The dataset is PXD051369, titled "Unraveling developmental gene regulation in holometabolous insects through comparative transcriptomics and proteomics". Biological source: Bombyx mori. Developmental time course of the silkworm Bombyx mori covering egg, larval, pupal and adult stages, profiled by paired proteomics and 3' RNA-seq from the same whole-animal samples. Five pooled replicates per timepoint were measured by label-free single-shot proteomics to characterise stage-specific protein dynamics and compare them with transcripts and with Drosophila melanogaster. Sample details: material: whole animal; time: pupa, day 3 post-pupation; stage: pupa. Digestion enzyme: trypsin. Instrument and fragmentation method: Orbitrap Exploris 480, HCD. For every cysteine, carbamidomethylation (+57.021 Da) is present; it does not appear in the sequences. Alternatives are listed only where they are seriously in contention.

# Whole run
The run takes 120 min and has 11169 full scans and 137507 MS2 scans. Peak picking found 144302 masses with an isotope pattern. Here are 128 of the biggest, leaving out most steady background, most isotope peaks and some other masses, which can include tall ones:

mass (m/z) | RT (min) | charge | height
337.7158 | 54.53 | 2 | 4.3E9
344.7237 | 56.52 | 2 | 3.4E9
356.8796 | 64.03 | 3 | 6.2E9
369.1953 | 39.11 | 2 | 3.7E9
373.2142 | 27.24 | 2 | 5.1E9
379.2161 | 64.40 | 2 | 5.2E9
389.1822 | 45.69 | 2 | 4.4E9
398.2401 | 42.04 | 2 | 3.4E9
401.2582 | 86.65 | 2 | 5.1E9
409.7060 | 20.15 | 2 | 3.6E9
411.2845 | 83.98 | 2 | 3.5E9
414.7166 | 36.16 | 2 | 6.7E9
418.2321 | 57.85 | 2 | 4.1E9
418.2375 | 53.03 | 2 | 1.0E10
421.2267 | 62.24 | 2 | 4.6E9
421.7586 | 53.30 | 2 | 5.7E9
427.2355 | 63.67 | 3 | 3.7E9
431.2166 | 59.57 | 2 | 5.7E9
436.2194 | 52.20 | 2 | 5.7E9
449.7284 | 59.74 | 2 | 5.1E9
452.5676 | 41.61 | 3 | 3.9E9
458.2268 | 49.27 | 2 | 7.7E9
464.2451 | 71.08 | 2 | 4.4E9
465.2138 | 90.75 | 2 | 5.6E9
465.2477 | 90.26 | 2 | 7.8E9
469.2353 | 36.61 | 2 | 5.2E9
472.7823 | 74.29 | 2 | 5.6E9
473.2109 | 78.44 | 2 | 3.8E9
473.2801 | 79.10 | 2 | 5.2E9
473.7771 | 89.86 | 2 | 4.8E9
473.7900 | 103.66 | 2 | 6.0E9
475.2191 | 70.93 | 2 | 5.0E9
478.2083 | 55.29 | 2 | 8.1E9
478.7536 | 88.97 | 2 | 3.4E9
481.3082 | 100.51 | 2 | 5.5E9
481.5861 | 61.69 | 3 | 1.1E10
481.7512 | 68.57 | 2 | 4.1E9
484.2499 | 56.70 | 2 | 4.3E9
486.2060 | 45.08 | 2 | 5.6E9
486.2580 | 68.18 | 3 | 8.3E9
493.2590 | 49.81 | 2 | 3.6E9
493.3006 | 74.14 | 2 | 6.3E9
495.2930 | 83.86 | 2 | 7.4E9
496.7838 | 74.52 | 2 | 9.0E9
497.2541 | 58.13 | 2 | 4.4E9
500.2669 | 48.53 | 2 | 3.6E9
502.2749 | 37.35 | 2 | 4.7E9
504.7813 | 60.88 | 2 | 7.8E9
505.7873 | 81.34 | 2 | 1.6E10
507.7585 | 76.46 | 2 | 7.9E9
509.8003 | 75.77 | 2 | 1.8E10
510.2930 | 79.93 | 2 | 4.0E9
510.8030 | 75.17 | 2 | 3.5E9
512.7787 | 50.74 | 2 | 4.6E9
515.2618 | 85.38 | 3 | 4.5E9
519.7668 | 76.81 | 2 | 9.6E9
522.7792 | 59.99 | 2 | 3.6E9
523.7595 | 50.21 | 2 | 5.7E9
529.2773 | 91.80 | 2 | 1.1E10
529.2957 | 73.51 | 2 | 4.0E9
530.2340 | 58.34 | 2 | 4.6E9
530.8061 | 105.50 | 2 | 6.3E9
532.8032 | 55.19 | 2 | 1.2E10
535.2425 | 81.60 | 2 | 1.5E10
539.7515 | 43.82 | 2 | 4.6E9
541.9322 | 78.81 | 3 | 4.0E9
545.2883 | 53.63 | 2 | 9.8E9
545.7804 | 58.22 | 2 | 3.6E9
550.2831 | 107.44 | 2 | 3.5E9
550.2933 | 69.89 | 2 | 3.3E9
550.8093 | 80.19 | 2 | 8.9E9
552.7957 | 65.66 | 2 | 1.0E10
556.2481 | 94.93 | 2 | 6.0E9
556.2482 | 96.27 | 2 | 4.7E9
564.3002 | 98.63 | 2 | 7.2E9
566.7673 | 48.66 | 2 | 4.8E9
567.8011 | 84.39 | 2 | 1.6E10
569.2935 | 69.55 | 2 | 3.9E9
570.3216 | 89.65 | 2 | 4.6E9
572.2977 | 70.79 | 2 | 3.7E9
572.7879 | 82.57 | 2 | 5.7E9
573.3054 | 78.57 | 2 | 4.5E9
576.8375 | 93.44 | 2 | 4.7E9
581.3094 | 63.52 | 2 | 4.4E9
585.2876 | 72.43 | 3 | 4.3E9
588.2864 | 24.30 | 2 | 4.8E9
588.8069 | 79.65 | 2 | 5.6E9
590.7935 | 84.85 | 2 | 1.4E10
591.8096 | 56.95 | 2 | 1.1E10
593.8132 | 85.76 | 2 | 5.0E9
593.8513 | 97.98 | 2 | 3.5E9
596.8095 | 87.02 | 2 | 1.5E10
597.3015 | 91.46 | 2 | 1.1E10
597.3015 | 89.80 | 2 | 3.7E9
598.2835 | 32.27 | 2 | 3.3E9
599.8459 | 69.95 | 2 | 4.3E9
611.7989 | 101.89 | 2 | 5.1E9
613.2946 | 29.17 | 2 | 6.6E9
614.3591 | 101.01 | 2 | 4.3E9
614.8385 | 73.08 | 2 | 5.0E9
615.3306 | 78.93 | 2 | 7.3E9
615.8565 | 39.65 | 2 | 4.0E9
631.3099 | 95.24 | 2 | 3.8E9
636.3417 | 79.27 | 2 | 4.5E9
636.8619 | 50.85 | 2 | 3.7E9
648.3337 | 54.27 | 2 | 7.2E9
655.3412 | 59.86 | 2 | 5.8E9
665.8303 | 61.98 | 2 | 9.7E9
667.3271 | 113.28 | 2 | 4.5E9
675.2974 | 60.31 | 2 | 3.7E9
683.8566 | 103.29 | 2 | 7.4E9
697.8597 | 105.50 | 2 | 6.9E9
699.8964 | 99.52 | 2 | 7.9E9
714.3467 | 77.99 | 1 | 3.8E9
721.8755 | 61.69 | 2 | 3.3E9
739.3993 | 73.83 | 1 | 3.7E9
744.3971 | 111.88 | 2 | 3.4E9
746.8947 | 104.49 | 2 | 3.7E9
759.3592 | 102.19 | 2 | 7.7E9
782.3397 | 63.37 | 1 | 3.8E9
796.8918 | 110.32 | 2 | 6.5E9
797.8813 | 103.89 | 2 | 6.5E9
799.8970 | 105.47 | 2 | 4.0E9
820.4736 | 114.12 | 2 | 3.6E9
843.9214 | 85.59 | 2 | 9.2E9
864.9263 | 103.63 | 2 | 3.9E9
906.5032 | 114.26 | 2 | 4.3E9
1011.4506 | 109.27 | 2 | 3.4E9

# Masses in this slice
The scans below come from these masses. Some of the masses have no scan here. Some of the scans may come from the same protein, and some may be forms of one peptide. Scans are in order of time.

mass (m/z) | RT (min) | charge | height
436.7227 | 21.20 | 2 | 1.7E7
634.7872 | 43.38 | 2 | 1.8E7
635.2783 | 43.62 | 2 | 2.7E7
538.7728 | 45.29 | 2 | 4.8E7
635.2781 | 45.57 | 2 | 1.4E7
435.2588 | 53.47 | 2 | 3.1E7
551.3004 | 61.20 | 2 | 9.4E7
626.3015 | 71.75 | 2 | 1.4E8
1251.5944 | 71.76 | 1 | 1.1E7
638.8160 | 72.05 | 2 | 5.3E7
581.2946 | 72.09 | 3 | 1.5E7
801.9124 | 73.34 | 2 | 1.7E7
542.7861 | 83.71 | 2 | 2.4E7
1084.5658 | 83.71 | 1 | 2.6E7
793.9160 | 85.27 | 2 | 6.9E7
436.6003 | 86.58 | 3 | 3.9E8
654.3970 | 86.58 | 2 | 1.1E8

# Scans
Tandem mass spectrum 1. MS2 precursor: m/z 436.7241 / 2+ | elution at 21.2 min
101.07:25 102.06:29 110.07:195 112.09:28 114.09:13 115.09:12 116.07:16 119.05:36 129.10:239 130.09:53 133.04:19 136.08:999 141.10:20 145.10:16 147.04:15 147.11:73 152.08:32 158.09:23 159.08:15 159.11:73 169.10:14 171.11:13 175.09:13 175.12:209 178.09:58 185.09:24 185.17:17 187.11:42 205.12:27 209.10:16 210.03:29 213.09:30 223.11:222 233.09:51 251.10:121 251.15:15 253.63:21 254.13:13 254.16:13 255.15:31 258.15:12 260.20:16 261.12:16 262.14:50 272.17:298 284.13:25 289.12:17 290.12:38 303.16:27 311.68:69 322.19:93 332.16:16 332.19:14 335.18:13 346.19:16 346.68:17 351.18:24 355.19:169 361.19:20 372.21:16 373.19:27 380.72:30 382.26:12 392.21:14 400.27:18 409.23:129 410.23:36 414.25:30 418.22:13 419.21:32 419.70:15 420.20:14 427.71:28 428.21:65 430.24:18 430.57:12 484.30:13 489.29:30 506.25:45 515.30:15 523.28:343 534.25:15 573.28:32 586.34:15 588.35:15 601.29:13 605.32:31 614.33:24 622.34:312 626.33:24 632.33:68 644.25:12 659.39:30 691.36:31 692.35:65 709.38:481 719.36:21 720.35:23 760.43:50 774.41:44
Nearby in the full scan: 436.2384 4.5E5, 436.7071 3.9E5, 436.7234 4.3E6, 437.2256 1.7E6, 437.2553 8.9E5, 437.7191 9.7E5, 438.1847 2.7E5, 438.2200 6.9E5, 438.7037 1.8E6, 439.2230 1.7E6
Putative peptide: YSVNHPR
How sure: 99%
Labelled peaks: y_1 +R (175.12), y_2 +P (272.17), y_3 +H (409.23), y_4 +N (523.28), y_4²⁺ (262.14), y_5 +V (622.34), y_5²⁺ (311.68), y_6 +S (709.38), y_6²⁺ (355.19), b_2 +YS (251.10), y_1-NH3 (158.09), y_2-H2O (254.16), y_2-NH3 (255.15), y_3-NH3 (392.21), y_4-NH3 (506.25), y_4-NH3²⁺ (253.63), y_5-NH3 (605.32), y_5-NH3²⁺ (303.16), y_6-H2O (691.36), y_6-NH3 (692.35), y_6-H2O²⁺ (346.19), y_6-NH3²⁺ (346.68), b_2-H2O (233.09), b_3-H2O (332.16), a_2 (223.11), parent-NH3²⁺ (428.21), internal-SV-CO (159.11), internal-SV-H2O (169.10), internal-SV (187.11), immonium H (110.07), immonium R-NH3 (112.09), immonium Y (136.08)

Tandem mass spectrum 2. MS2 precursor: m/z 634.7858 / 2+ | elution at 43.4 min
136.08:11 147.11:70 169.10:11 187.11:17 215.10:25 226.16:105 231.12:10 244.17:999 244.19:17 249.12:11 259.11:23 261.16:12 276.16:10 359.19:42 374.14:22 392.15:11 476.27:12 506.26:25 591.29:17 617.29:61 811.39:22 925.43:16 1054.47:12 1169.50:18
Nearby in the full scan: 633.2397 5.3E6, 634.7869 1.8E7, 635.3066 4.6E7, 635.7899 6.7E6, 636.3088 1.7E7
Putative peptide: VDENGYDSELK
How sure: 90%
Labelled peaks: y_1 +K (147.11), y_4 +SEL (476.27), y_5 +D (591.29), y_7 +GY (811.39), y_8 +N (925.43), y_9 +E (1054.47), y_10 +D (1169.50), b_2 +VD (215.10), a_2 (187.11), immonium Y (136.08)

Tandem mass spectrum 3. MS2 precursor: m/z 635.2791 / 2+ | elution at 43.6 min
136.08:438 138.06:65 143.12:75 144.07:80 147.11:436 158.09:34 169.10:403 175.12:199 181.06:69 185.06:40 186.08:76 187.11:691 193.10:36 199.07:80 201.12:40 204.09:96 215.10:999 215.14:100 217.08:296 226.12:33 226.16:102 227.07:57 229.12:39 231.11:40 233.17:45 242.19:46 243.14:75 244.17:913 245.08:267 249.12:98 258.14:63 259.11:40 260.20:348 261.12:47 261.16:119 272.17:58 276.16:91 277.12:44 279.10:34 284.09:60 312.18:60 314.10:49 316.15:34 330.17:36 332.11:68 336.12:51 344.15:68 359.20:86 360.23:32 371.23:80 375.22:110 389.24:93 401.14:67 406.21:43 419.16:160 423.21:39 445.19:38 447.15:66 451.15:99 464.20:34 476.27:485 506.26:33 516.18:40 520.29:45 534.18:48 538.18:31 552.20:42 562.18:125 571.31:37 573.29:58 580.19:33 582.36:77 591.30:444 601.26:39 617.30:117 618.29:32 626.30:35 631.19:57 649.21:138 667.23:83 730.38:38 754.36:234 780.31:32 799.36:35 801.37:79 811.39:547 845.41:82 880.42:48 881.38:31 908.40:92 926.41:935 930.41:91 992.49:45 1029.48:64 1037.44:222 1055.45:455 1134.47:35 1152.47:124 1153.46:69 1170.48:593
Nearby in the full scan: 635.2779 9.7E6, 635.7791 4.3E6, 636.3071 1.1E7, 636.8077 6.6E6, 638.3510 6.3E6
Against scan 2, this peptide measures about 0.99 Da heavier. Shared peaks include that scan's b_2, y_1, y_4, y_5 and y_7. Moved by the same mass: scan 2's y_8 to 926.41, y_9 to 1055.45, y_10 to 1170.48.
Putative peptide: VDEN[Deamidated]GYDSELK
How sure: 99%
Labelled peaks: y_1 +K (147.11), y_2 +L (260.20), y_3 +E (389.24), y_4 +S (476.27), y_5 +D (591.30), y_6 +Y (754.36), y_7 +G (811.39), y_8 +N[Deamidated] (926.41), y_9 +E (1055.45), y_10 +D (1170.48), b_2 +VD (215.10), b_3 +E (344.15), y_2-H2O (242.19), y_3-H2O (371.23), y_5-H2O (573.29), y_8-H2O (908.40), y_9-H2O (1037.44), y_10-H2O (1152.47), y_10-NH3 (1153.46), a_2 (187.11), a_3 (316.15), internal-SE-H2O (199.07), internal-EL-CO (215.14), internal-SE (217.08), internal-DE-H2O (227.07), internal-EL (243.14), internal-DE (245.08), internal-YD (279.10), internal-DSE-H2O (314.10), internal-SEL (330.17), internal-DSE (332.11), internal-N[Deamidated]GY (336.12), internal-DSEL (445.19), internal-N[Deamidated]GYD (451.15), immonium Y (136.08)

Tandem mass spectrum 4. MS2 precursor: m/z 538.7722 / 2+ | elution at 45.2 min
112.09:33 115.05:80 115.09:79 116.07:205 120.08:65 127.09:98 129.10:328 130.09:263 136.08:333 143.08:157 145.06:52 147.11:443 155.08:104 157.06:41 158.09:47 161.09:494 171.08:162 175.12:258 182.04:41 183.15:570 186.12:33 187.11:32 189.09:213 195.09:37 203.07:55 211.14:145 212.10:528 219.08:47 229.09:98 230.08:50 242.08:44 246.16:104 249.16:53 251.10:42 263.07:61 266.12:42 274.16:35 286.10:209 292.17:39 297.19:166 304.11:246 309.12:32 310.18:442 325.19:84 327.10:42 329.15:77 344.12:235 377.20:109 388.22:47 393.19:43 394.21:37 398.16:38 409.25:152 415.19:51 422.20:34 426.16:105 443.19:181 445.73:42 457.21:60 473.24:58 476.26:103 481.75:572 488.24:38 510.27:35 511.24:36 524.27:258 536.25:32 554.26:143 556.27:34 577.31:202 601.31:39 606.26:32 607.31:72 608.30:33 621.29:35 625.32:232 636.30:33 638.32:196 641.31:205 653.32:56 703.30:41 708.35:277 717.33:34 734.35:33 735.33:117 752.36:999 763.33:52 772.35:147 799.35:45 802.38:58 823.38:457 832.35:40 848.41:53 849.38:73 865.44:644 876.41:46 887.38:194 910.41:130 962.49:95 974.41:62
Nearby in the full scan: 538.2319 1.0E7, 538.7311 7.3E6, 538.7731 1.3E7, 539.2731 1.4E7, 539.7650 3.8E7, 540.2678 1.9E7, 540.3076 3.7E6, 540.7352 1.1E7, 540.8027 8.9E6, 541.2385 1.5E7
Putative peptide: GGPLNNDVYK
How sure: 99%
Labelled peaks: y_1 +K (147.11), y_2 +Y (310.18), y_3 +V (409.25), y_4 +D (524.27), y_5 +N (638.32), y_6 +N (752.36), y_7 +L (865.44), y_8 +P (962.49), y_8²⁺ (481.75), b_2 +GG (115.05), b_3 +P (212.10), b_4 +L (325.19), y_1-H2O (129.10), y_1-NH3 (130.09), y_2-H2O (292.17), y_5-NH3 (621.29), y_6-H2O (734.35), y_6-NH3 (735.33), y_7-NH3 (848.41), y_8-NH3²⁺ (473.24), b_5-NH3 (422.20), b_6-NH3 (536.25), a_4 (297.19), internal-NDV (329.15), internal-NND (344.12), internal-NNDV (443.19), internal-LNND (457.21), internal-PLNND (554.26), internal-PLNNDV (653.32), immonium Y (136.08)
Likely also present: TSDMTFM[Oxidation]AR/2 at m/z 538.23, with y_1 (175.12), b_2 (189.09), y_2 (246.16), b_3 (304.11), y_3 (393.19), y_5 (641.31), y_6 (772.35), y_7 (887.38), y_8 (974.41)

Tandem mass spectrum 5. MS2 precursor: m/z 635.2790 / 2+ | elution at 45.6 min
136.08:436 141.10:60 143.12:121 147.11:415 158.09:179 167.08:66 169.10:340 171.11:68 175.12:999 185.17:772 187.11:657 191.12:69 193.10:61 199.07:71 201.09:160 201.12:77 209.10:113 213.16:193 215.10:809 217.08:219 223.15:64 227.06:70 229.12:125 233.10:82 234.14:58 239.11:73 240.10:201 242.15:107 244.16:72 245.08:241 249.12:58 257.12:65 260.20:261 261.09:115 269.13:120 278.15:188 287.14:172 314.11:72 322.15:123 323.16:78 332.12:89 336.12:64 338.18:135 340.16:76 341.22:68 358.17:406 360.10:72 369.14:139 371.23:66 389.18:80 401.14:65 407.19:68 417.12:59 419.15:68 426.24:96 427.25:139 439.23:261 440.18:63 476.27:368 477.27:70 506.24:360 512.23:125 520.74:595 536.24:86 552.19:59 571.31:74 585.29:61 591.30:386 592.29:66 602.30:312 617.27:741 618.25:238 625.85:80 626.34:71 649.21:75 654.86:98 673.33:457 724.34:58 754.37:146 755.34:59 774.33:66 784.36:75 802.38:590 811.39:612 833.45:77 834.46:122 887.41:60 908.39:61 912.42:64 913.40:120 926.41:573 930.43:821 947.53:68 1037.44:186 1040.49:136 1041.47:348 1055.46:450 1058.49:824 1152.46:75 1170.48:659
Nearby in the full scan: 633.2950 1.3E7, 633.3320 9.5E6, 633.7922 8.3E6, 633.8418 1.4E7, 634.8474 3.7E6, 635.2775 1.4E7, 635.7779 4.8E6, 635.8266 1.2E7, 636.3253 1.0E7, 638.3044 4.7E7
The same precursor as scan 3, but 2 min later. Recurring here: scan 3's y_2, y_4, y_5, y_6, y_7, y_8, y_9 and y_10.
Putative peptide: VDEN[Deamidated]GYDSELK
How sure: 99%
Labelled peaks: y_1 +K (147.11), y_2 +L (260.20), y_4 +SE (476.27), y_5 +D (591.30), y_6 +Y (754.37), y_7 +G (811.39), y_8 +N[Deamidated] (926.41), y_9 +E (1055.46), y_10 +D (1170.48), b_2 +VD (215.10), y_3-H2O (371.23), y_9-H2O (1037.44), y_10-H2O (1152.46), a_2 (187.11), internal-N[Deamidated]GY (336.12), internal-DEN[Deamidated] (360.10), immonium Y (136.08)

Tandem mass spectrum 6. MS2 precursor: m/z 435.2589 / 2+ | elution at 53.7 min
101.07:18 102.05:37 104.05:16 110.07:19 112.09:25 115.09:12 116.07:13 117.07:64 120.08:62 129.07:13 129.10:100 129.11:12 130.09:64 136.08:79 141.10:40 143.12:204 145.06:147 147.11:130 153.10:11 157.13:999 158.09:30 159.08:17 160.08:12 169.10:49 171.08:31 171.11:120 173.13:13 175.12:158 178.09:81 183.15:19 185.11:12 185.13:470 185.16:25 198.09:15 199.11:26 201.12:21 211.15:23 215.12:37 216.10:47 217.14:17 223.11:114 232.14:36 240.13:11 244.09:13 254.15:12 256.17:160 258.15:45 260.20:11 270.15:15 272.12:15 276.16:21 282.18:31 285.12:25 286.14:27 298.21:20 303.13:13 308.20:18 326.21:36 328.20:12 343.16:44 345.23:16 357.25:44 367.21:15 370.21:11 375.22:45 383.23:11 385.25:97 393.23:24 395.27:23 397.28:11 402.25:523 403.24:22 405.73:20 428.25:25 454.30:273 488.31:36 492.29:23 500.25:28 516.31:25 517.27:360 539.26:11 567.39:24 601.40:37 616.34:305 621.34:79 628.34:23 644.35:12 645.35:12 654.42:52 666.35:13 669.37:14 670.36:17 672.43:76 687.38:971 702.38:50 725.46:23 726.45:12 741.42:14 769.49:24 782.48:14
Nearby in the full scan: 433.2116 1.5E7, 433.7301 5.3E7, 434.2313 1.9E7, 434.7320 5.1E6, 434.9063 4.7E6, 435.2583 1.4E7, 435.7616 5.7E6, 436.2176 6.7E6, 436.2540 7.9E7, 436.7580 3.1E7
Putative peptide: SGASLPPLK
How sure: 90%
Labelled peaks: y_1 +K (147.11), y_2 +L (260.20), y_3 +P (357.25), y_4 +P (454.30), y_5 +L (567.39), y_6 +S (654.42), y_7 +A (725.46), y_8 +G (782.48), b_2 +SG (145.06), b_3 +A (216.10), b_4 +S (303.13), y_1-H2O (129.10), y_1-NH3 (130.09), y_8-NH3²⁺ (383.23), b_3-H2O (198.09), b_4-H2O (285.12), a_2 (117.07)

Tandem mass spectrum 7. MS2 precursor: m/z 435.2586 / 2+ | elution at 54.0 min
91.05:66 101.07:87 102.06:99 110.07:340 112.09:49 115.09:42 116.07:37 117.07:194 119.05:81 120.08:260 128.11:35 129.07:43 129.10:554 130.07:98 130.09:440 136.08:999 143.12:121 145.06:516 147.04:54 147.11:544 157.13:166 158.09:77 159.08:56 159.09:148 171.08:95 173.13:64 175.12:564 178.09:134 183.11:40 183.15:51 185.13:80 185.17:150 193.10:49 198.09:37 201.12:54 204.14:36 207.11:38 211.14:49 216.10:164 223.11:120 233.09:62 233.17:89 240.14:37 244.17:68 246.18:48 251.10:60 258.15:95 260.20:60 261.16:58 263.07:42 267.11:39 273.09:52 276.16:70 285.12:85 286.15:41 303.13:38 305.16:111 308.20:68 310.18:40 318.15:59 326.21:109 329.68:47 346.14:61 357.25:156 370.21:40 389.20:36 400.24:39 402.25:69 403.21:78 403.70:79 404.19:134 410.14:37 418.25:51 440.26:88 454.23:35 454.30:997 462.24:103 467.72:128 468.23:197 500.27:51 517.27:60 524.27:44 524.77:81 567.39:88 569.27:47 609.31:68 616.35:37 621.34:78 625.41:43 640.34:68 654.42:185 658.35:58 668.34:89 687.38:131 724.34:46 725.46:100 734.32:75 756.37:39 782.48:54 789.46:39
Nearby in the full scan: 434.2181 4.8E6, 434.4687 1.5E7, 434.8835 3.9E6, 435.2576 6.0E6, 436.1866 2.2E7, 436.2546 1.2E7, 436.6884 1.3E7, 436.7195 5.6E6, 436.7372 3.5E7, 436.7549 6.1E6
Same precursor as scan 6 and at about the same time. Recurring here: that scan's y_1, y_2, y_3, y_4, y_5, y_6, y_7 and y_8.
Putative peptide: SGASLPPLK
How sure: 99%
Labelled peaks: y_1 +K (147.11), y_2 +L (260.20), y_3 +P (357.25), y_4 +P (454.30), y_5 +L (567.39), y_6 +S (654.42), y_7 +A (725.46), y_8 +G (782.48), b_2 +SG (145.06), b_3 +A (216.10), b_4 +S (303.13), y_1-H2O (129.10), y_1-NH3 (130.09), b_3-H2O (198.09), b_4-H2O (285.12), a_2 (117.07), internal-LPP (308.20)

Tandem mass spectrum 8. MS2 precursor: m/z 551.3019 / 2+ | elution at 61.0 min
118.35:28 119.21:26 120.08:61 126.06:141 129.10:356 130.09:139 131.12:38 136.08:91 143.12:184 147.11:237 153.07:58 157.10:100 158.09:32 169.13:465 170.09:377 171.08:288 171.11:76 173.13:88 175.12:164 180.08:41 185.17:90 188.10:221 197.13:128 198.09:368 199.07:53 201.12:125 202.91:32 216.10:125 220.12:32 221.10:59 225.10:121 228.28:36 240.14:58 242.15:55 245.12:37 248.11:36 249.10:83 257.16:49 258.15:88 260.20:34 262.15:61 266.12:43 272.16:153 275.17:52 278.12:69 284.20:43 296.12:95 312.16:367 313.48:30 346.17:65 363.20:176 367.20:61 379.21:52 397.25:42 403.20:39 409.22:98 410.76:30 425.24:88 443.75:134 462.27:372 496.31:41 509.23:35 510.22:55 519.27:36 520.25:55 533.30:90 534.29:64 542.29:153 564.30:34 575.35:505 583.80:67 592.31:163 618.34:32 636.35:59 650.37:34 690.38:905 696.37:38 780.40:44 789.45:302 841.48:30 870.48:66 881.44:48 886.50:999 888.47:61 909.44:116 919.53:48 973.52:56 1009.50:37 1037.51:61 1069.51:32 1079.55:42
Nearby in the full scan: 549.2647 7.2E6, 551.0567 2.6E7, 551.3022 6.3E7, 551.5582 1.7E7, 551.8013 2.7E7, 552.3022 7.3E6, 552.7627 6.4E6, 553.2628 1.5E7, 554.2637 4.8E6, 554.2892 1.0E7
Putative peptide: QSPVDIVTSR
How sure: 99%
Labelled peaks: y_1 +R (175.12), y_2 +S (262.15), y_3 +T (363.20), y_4 +V (462.27), y_5 +I (575.35), y_6 +D (690.38), y_7 +V (789.45), y_8 +P (886.50), y_8²⁺ (443.75), b_2 +QS (216.10), y_1-NH3 (158.09), y_2-NH3 (245.12), y_3-NH3 (346.17), b_2-H2O (198.09), b_2-NH3 (199.07), b_3-NH3 (296.12), b_5-NH3 (510.22), a_2 (188.10), parent-H2O²⁺ (542.29), internal-PV-CO (169.13), internal-VT-CO (173.13), internal-PV (197.13), internal-VT (201.12), internal-PVD (312.16), internal-PVDI (425.24)

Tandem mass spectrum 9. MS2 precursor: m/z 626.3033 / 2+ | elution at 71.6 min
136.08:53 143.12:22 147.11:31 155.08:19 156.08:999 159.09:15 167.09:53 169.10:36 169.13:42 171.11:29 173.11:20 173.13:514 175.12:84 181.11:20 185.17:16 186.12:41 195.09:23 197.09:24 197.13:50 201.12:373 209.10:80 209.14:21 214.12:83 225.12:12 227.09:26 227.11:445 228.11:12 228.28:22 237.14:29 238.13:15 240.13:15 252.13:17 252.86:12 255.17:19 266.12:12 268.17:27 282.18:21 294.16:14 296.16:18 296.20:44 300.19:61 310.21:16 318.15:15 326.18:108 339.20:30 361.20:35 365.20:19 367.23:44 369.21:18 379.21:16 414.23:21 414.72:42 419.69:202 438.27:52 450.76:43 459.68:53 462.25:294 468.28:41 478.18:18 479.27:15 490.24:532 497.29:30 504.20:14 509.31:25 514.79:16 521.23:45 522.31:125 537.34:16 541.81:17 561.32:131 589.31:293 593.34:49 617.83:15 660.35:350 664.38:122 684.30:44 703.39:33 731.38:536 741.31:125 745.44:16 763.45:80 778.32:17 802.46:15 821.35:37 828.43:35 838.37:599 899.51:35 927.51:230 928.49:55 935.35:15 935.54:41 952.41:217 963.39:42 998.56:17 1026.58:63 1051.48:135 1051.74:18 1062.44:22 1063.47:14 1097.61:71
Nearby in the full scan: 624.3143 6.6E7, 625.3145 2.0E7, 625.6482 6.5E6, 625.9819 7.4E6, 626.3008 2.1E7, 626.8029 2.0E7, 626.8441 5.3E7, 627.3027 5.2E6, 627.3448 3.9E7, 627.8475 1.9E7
Putative peptide: SIVNPGYCWR
How sure: 99%
Labelled peaks: y_1 +R (175.12), y_2 +W (361.20), y_3 +C (521.23), y_4 +Y (684.30), y_5 +G (741.31), y_6 +P (838.37), y_6²⁺ (419.69), y_7 +N (952.41), y_8 +V (1051.48), b_2 +SI (201.12), b_3 +V (300.19), b_4 +N (414.23), y_3-NH3 (504.20), y_6-NH3 (821.35), b_3-H2O (282.18), a_2 (173.13), internal-PGY (318.15), internal-PGYC (478.18), immonium Y (136.08), immonium W (159.09)

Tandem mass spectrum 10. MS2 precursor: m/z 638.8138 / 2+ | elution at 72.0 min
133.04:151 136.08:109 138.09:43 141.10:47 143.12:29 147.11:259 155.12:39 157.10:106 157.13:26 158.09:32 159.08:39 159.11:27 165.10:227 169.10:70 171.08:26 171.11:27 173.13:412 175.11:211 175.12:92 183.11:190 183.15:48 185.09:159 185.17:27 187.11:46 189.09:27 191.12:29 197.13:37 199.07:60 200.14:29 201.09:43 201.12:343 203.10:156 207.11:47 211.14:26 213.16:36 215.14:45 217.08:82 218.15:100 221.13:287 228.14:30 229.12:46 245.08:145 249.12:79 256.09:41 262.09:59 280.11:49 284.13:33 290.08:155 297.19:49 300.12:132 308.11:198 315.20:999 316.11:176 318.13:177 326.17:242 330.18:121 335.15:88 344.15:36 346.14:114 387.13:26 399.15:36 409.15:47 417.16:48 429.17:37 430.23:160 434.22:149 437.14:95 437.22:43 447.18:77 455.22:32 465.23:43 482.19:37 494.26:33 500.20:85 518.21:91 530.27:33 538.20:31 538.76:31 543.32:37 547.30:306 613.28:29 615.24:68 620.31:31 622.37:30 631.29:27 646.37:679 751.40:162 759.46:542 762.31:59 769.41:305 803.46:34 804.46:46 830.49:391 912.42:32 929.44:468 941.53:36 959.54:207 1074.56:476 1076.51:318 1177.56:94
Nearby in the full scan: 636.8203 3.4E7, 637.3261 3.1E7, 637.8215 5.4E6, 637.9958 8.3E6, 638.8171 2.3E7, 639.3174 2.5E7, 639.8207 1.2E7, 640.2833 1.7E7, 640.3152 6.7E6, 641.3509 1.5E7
Putative peptide: VTFCEPLDPAK
How sure: 99%
Labelled peaks: y_1 +K (147.11), y_2 +A (218.15), y_3 +P (315.20), y_4 +D (430.23), y_5 +L (543.32), y_7 +EP (769.41), y_8 +C (929.44), y_8²⁺ (465.23), y_9 +F (1076.51), y_9²⁺ (538.76), y_10 +T (1177.56), b_2 +VT (201.12), y_2-H2O (200.14), y_3-H2O (297.19), y_7-H2O (751.40), y_8-NH3 (912.42), b_2-H2O (183.11), b_3-H2O (330.18), a_2 (173.13), internal-DPA (284.13), internal-PLD (326.17), internal-CEP (387.13), internal-TFC (409.15), internal-PLDPA (494.26), internal-TFCE (538.20), immonium C(cam) (133.04)
Likely also present: TTDEAIVLVCR/2 at m/z 638.83, with b_2 (203.10), y_2 (335.15), y_3 (434.22), b_4 (447.18), b_5 (518.21), y_4 (547.30), b_6 (631.29), y_5 (646.37), y_6 (759.46), y_7 (830.49), y_8 (959.54), y_9 (1074.56)

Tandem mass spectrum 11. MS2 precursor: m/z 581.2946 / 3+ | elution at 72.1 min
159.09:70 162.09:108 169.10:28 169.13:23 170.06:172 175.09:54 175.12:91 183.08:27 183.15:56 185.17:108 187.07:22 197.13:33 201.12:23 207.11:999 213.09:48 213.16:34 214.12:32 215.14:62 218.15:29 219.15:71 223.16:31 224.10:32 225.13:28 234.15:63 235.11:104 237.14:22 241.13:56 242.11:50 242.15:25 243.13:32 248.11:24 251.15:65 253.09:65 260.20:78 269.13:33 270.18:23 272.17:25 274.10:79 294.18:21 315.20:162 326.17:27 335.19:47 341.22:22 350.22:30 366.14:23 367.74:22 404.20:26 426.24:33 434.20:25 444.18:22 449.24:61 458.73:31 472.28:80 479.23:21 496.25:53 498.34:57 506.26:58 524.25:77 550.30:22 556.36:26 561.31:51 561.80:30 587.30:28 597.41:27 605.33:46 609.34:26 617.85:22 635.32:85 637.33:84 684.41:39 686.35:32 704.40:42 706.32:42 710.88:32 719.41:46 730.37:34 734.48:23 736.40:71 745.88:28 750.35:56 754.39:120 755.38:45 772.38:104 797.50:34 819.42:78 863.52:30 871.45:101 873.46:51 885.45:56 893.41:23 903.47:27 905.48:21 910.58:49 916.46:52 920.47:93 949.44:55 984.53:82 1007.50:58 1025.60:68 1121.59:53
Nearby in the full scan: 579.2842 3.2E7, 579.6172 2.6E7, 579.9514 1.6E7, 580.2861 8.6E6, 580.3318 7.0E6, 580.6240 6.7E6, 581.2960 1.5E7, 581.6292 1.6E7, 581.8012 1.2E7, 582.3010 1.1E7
Putative peptide: SFSGELHLVHWNTSK
How sure: 99%
Labelled peaks: y_2 +SK (234.15), y_3 +T (335.19), y_4 +N (449.24), y_4²⁺ (225.13), y_5 +W (635.32), y_6 +H (772.38), y_8 +LV (984.53), y_9 +H (1121.59), y_9²⁺ (561.31), y_10²⁺ +L (617.85), y_12²⁺ +GE (710.88), y_13²⁺ +S (754.39), b_2 +SF (235.11), b_8 (871.45), y_3-H2O²⁺ (159.09), y_10-NH3²⁺ (609.34), y_13-NH3²⁺ (745.88), y_14-NH3²⁺ (819.42), a_2 (207.11), internal-SGE (274.10), internal-HLV (350.22)

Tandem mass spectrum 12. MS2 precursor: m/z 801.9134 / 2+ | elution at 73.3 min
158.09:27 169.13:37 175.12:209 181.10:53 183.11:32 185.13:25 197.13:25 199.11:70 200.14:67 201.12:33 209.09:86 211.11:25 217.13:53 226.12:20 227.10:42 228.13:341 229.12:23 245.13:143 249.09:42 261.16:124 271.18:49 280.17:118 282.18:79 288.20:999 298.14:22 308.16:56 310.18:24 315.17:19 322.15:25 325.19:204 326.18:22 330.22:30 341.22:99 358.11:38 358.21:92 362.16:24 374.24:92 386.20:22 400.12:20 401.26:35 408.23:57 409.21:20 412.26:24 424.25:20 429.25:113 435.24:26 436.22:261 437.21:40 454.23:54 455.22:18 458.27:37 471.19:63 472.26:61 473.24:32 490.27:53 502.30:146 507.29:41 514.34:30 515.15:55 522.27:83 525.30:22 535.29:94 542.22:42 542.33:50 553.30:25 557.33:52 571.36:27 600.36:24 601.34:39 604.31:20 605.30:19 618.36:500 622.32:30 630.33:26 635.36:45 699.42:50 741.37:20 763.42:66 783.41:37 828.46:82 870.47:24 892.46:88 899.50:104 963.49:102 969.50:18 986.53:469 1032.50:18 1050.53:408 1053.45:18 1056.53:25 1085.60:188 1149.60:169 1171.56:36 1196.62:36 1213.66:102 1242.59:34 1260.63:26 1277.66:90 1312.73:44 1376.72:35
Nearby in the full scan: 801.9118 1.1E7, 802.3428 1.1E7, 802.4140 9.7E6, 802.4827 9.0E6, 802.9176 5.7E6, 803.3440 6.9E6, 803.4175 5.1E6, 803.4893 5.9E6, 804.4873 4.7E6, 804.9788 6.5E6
Putative peptide: EPVQVSAEQLSLM[Oxidation]R
How sure: 99%
Labelled peaks: y_1 +R (175.12), y_2 +M[Oxidation] (322.15), y_3 +L (435.24), y_4 +S (522.27), y_5 +L (635.36), y_6 +Q (763.42), y_7 +E (892.46), y_8 +A (963.49), y_9 +S (1050.53), y_10 +V (1149.60), y_11 +Q (1277.66), y_12 +V (1376.72), b_2 +EP (227.10), b_4 +VQ (454.23), b_5 +V (553.30), y_1-NH3 (158.09), y_4-CH4SO (458.27), y_6-CH4SO (699.42), y_7-CH4SO (828.46), y_8-CH4SO (899.50), y_9-CH4SO (986.53), y_10-CH4SO (1085.60), y_11-CH4SO (1213.66), y_11-NH3 (1260.63), y_11-H2O²⁺ (630.33), y_12-CH4SO (1312.73), b_2-H2O (209.09), b_3-H2O (308.16), b_4-H2O (436.22), b_5-H2O (535.29), b_6-H2O (622.32), a_2 (199.11), a_5 (525.30), internal-QVS (315.17), internal-PVQ (325.19), internal-QVSA (386.20), internal-PVQV (424.25)

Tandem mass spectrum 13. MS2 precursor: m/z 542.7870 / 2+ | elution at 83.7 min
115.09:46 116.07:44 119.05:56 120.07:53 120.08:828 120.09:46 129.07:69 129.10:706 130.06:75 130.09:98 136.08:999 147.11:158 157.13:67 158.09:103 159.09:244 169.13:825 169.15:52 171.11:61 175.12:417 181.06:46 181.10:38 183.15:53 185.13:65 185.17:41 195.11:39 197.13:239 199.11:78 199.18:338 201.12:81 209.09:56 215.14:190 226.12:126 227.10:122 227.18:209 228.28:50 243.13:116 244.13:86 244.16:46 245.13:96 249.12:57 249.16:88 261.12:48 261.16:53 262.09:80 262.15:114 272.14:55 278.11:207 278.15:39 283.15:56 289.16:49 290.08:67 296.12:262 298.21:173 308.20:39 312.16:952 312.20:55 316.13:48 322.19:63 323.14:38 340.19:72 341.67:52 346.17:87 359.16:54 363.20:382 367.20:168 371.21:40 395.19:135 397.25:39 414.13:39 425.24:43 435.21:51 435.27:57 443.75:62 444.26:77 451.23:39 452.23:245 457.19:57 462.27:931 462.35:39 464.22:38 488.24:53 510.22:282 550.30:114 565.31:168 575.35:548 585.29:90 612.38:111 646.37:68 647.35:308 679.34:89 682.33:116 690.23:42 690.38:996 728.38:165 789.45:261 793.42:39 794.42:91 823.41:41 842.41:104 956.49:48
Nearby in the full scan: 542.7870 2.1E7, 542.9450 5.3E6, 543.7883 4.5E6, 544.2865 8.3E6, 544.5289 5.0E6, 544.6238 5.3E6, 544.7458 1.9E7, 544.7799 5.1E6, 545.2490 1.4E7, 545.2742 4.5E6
Compared with scan 8, the neutral mass is about 17.03 Da lighter. Shared peaks include that scan's y_1, y_2, y_3, y_4, y_5, y_6, y_7 and y_8²⁺.
Putative peptide: [Gln->pyro-Glu]-QSPVDIVTSR
How sure: 99%
Labelled peaks: y_1 +R (175.12), y_2 +S (262.15), y_3 +T (363.20), y_4 +V (462.27), y_5 +I (575.35), y_6 +D (690.38), y_7 +V (789.45), y_8²⁺ +P (443.75), b_3 +[Gln->pyro-Glu]-QSP (296.12), b_4 +V (395.19), b_5 +D (510.22), y_1-NH3 (158.09), y_2-NH3 (245.13), y_3-NH3 (346.17), y_4-H2O (444.26), b_2-H2O (181.06), b_3-H2O (278.11), a_4 (367.20), internal-PVD (312.16), internal-PVDI (425.24)

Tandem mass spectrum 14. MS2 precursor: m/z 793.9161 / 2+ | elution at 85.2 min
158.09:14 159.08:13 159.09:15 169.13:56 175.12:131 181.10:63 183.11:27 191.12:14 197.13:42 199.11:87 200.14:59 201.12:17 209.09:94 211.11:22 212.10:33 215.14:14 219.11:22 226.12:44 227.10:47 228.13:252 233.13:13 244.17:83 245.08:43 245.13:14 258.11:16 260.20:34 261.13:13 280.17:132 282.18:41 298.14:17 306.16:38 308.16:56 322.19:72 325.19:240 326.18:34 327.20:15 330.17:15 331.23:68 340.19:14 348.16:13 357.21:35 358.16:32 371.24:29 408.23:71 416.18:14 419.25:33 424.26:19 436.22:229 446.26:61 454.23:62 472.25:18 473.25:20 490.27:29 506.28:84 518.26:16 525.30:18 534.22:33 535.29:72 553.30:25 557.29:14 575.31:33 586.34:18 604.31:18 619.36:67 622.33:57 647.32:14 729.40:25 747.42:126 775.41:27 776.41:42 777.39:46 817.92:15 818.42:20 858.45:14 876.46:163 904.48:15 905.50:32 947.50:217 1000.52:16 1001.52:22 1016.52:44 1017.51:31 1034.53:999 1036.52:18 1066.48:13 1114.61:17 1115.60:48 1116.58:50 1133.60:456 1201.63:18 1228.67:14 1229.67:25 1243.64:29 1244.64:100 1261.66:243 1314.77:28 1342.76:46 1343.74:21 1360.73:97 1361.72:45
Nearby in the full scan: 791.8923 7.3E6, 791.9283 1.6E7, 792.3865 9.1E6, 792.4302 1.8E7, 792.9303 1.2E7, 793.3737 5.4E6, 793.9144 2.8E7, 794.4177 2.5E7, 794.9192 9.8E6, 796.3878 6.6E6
Relative to scan 12, this peptide measures about 15.99 Da lighter. Shared peaks include that scan's b_2, b_4, b_5 and y_1. Moved by the same mass: that scan's y_2 to 306.16, y_5 to 619.36, y_6 to 747.42, y_7 to 876.46, y_8 to 947.50.
Putative peptide: EPVQVSAEQLSLMR
How sure: 99%
Labelled peaks: y_1 +R (175.12), y_2 +M (306.16), y_5 +LSL (619.36), y_6 +Q (747.42), y_7 +E (876.46), y_8 +A (947.50), y_9 +S (1034.53), y_10 +V (1133.60), y_11 +Q (1261.66), y_12 +V (1360.73), y_13²⁺ +P (729.40), b_2 +EP (227.10), b_3 +V (326.18), b_4 +Q (454.23), b_5 +V (553.30), y_1-NH3 (158.09), y_7-H2O (858.45), y_9-H2O (1016.52), y_9-NH3 (1017.51), y_10-H2O (1115.60), y_10-NH3 (1116.58), y_11-NH3 (1244.64), b_2-H2O (209.09), b_3-H2O (308.16), b_4-H2O (436.22), b_5-H2O (535.29), b_6-H2O (622.33), a_2 (199.11), a_5 (525.30), internal-SA (159.08), internal-PV-CO (169.13), internal-LS-H2O (183.11), internal-PV (197.13), internal-VQ-CO (200.14), internal-LS (201.12), internal-VQ (228.13), internal-LM (245.13), internal-EQ (258.11), internal-PVQ (325.19), internal-VQV (327.20), internal-PVQV (424.26)

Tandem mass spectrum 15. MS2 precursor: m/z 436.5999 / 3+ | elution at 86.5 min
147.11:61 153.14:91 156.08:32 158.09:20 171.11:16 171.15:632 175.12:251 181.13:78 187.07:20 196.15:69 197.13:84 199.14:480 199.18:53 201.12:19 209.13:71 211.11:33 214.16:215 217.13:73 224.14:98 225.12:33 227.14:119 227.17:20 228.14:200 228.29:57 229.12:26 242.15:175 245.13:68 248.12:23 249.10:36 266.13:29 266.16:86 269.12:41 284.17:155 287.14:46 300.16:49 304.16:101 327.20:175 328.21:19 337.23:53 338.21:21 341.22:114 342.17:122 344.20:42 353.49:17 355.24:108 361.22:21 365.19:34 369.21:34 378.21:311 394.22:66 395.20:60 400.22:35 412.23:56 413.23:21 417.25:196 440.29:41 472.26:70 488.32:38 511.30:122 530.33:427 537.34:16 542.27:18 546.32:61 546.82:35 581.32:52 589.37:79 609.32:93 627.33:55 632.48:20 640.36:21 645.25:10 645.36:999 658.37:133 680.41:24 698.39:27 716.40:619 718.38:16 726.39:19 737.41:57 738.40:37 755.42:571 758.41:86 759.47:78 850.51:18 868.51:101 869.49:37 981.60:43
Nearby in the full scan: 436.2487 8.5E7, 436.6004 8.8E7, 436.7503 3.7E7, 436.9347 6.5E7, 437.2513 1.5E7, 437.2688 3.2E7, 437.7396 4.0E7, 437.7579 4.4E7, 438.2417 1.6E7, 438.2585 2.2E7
Putative peptide: VVQLLPFVQHK
How sure: 99%
Labelled peaks: y_1 +K (147.11), y_2 +H (284.17), y_3 +Q (412.23), y_4 +V (511.30), y_5 +F (658.37), y_6 +P (755.42), y_6²⁺ (378.21), y_7 +L (868.51), y_8 +L (981.60), b_2 +VV (199.14), b_3 +Q (327.20), b_4 +L (440.29), y_2-H2O (266.16), y_3-H2O (394.22), y_3-NH3 (395.20), y_9-NH3²⁺ (546.82), b_2-H2O (181.13), a_2 (171.15), internal-VQL (341.22), internal-PFV (344.20), internal-QLL (355.24), internal-PFVQ (472.26), internal-PFVQH (609.32)

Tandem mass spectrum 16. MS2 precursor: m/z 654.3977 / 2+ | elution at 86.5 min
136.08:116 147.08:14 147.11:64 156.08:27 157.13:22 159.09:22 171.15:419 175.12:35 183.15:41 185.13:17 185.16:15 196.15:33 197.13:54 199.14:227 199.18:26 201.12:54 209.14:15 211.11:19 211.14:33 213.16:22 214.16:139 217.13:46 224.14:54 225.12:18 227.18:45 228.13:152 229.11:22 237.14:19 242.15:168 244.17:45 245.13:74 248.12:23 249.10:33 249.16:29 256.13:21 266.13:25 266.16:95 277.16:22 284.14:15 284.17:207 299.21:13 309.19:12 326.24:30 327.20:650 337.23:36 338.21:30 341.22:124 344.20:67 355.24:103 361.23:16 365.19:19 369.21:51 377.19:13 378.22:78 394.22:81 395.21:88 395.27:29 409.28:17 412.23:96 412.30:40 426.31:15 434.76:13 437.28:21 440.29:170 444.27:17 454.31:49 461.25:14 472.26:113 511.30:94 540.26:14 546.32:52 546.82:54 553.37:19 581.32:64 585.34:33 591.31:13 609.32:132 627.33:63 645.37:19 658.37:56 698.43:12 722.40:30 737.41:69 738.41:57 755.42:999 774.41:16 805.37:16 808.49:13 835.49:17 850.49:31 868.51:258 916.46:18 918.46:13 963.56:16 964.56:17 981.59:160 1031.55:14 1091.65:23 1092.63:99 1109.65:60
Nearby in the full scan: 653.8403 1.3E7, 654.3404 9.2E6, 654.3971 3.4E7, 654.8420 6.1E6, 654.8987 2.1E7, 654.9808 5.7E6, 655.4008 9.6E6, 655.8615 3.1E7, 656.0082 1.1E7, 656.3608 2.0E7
Same neutral mass as scan 15, at another charge and at about the same time. Shared peaks include scan 15's y_2, y_3, y_4, y_5, y_6, y_6²⁺, y_7 and y_8.
Putative peptide: VVQLLPFVQHK
How sure: 99%
Labelled peaks: y_1 +K (147.11), y_2 +H (284.17), y_3 +Q (412.23), y_4 +V (511.30), y_5 +F (658.37), y_6 +P (755.42), y_6²⁺ (378.22), y_7 +L (868.51), y_7²⁺ (434.76), y_8 +L (981.59), y_9 +Q (1109.65), b_2 +VV (199.14), b_3 +Q (327.20), b_4 +L (440.29), b_5 +L (553.37), y_2-H2O (266.16), y_3-H2O (394.22), y_3-NH3 (395.21), y_8-NH3 (964.56), y_9-NH3 (1092.63), y_9-NH3²⁺ (546.82), b_3-H2O (309.19), a_2 (171.15), a_3 (299.21), a_4 (412.30), internal-LP-CO (183.15), internal-LL-CO (199.18), internal-LP (211.14), internal-QL-CO (214.16), internal-PF-CO (217.13), internal-LL (227.18), internal-VQ (228.13), internal-QL (242.15), internal-PF (245.13), internal-QH (266.13), internal-VQL (341.22), internal-PFV (344.20), internal-QLL (355.24), internal-VQH (365.19), internal-VQLL (454.31), internal-PFVQ (472.26), internal-PFVQH (609.32)

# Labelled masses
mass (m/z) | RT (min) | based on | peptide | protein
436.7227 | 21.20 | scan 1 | YSVNHPR | Carbonic anhydrase (Q2F607)
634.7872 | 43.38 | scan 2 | VDENGYDSELK | Carbonic anhydrase (Q2F607)
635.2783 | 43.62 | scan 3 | VDEN[Deamidated]GYDSELK | Carbonic anhydrase (Q2F607)
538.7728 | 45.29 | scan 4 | GGPLNNDVYK | Carbonic anhydrase (Q2F607)
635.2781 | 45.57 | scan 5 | VDEN[Deamidated]GYDSELK | Carbonic anhydrase (Q2F607)
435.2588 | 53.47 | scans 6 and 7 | SGASLPPLK | Carbonic anhydrase (Q2F607)
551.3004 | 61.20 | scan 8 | QSPVDIVTSR | Carbonic anhydrase (Q2F607)
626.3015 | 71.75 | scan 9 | SIVNPGYCWR | Carbonic anhydrase (Q2F607)
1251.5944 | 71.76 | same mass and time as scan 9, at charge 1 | SIVNPGYCWR | Carbonic anhydrase (Q2F607)
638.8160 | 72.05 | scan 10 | VTFCEPLDPAK | Carbonic anhydrase (Q2F607)
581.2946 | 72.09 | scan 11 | SFSGELHLVHWNTSK | Carbonic anhydrase (Q2F607)
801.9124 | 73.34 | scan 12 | EPVQVSAEQLSLM[Oxidation]R | Carbonic anhydrase (Q2F607)
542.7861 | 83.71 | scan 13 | [Gln->pyro-Glu]-QSPVDIVTSR | Carbonic anhydrase (Q2F607)
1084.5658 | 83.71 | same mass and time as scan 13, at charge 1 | [Gln->pyro-Glu]-QSPVDIVTSR | Carbonic anhydrase (Q2F607)
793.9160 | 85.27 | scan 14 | EPVQVSAEQLSLMR | Carbonic anhydrase (Q2F607)
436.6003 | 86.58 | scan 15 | VVQLLPFVQHK | Carbonic anhydrase (Q2F607)
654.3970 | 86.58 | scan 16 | VVQLLPFVQHK | Carbonic anhydrase (Q2F607)

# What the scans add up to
- Scans 1, 2, 3, 4, 5, 6, 7, 8, 9, 10, 11, 12, 13, 14, 15 and 16: 10 peptides of Carbonic anhydrase (692876, Q2F607). These scans cover residues 29-38, 41-49, 52-89, 113-127, 160-170, 174-184 and 215-228 of its 265 residues.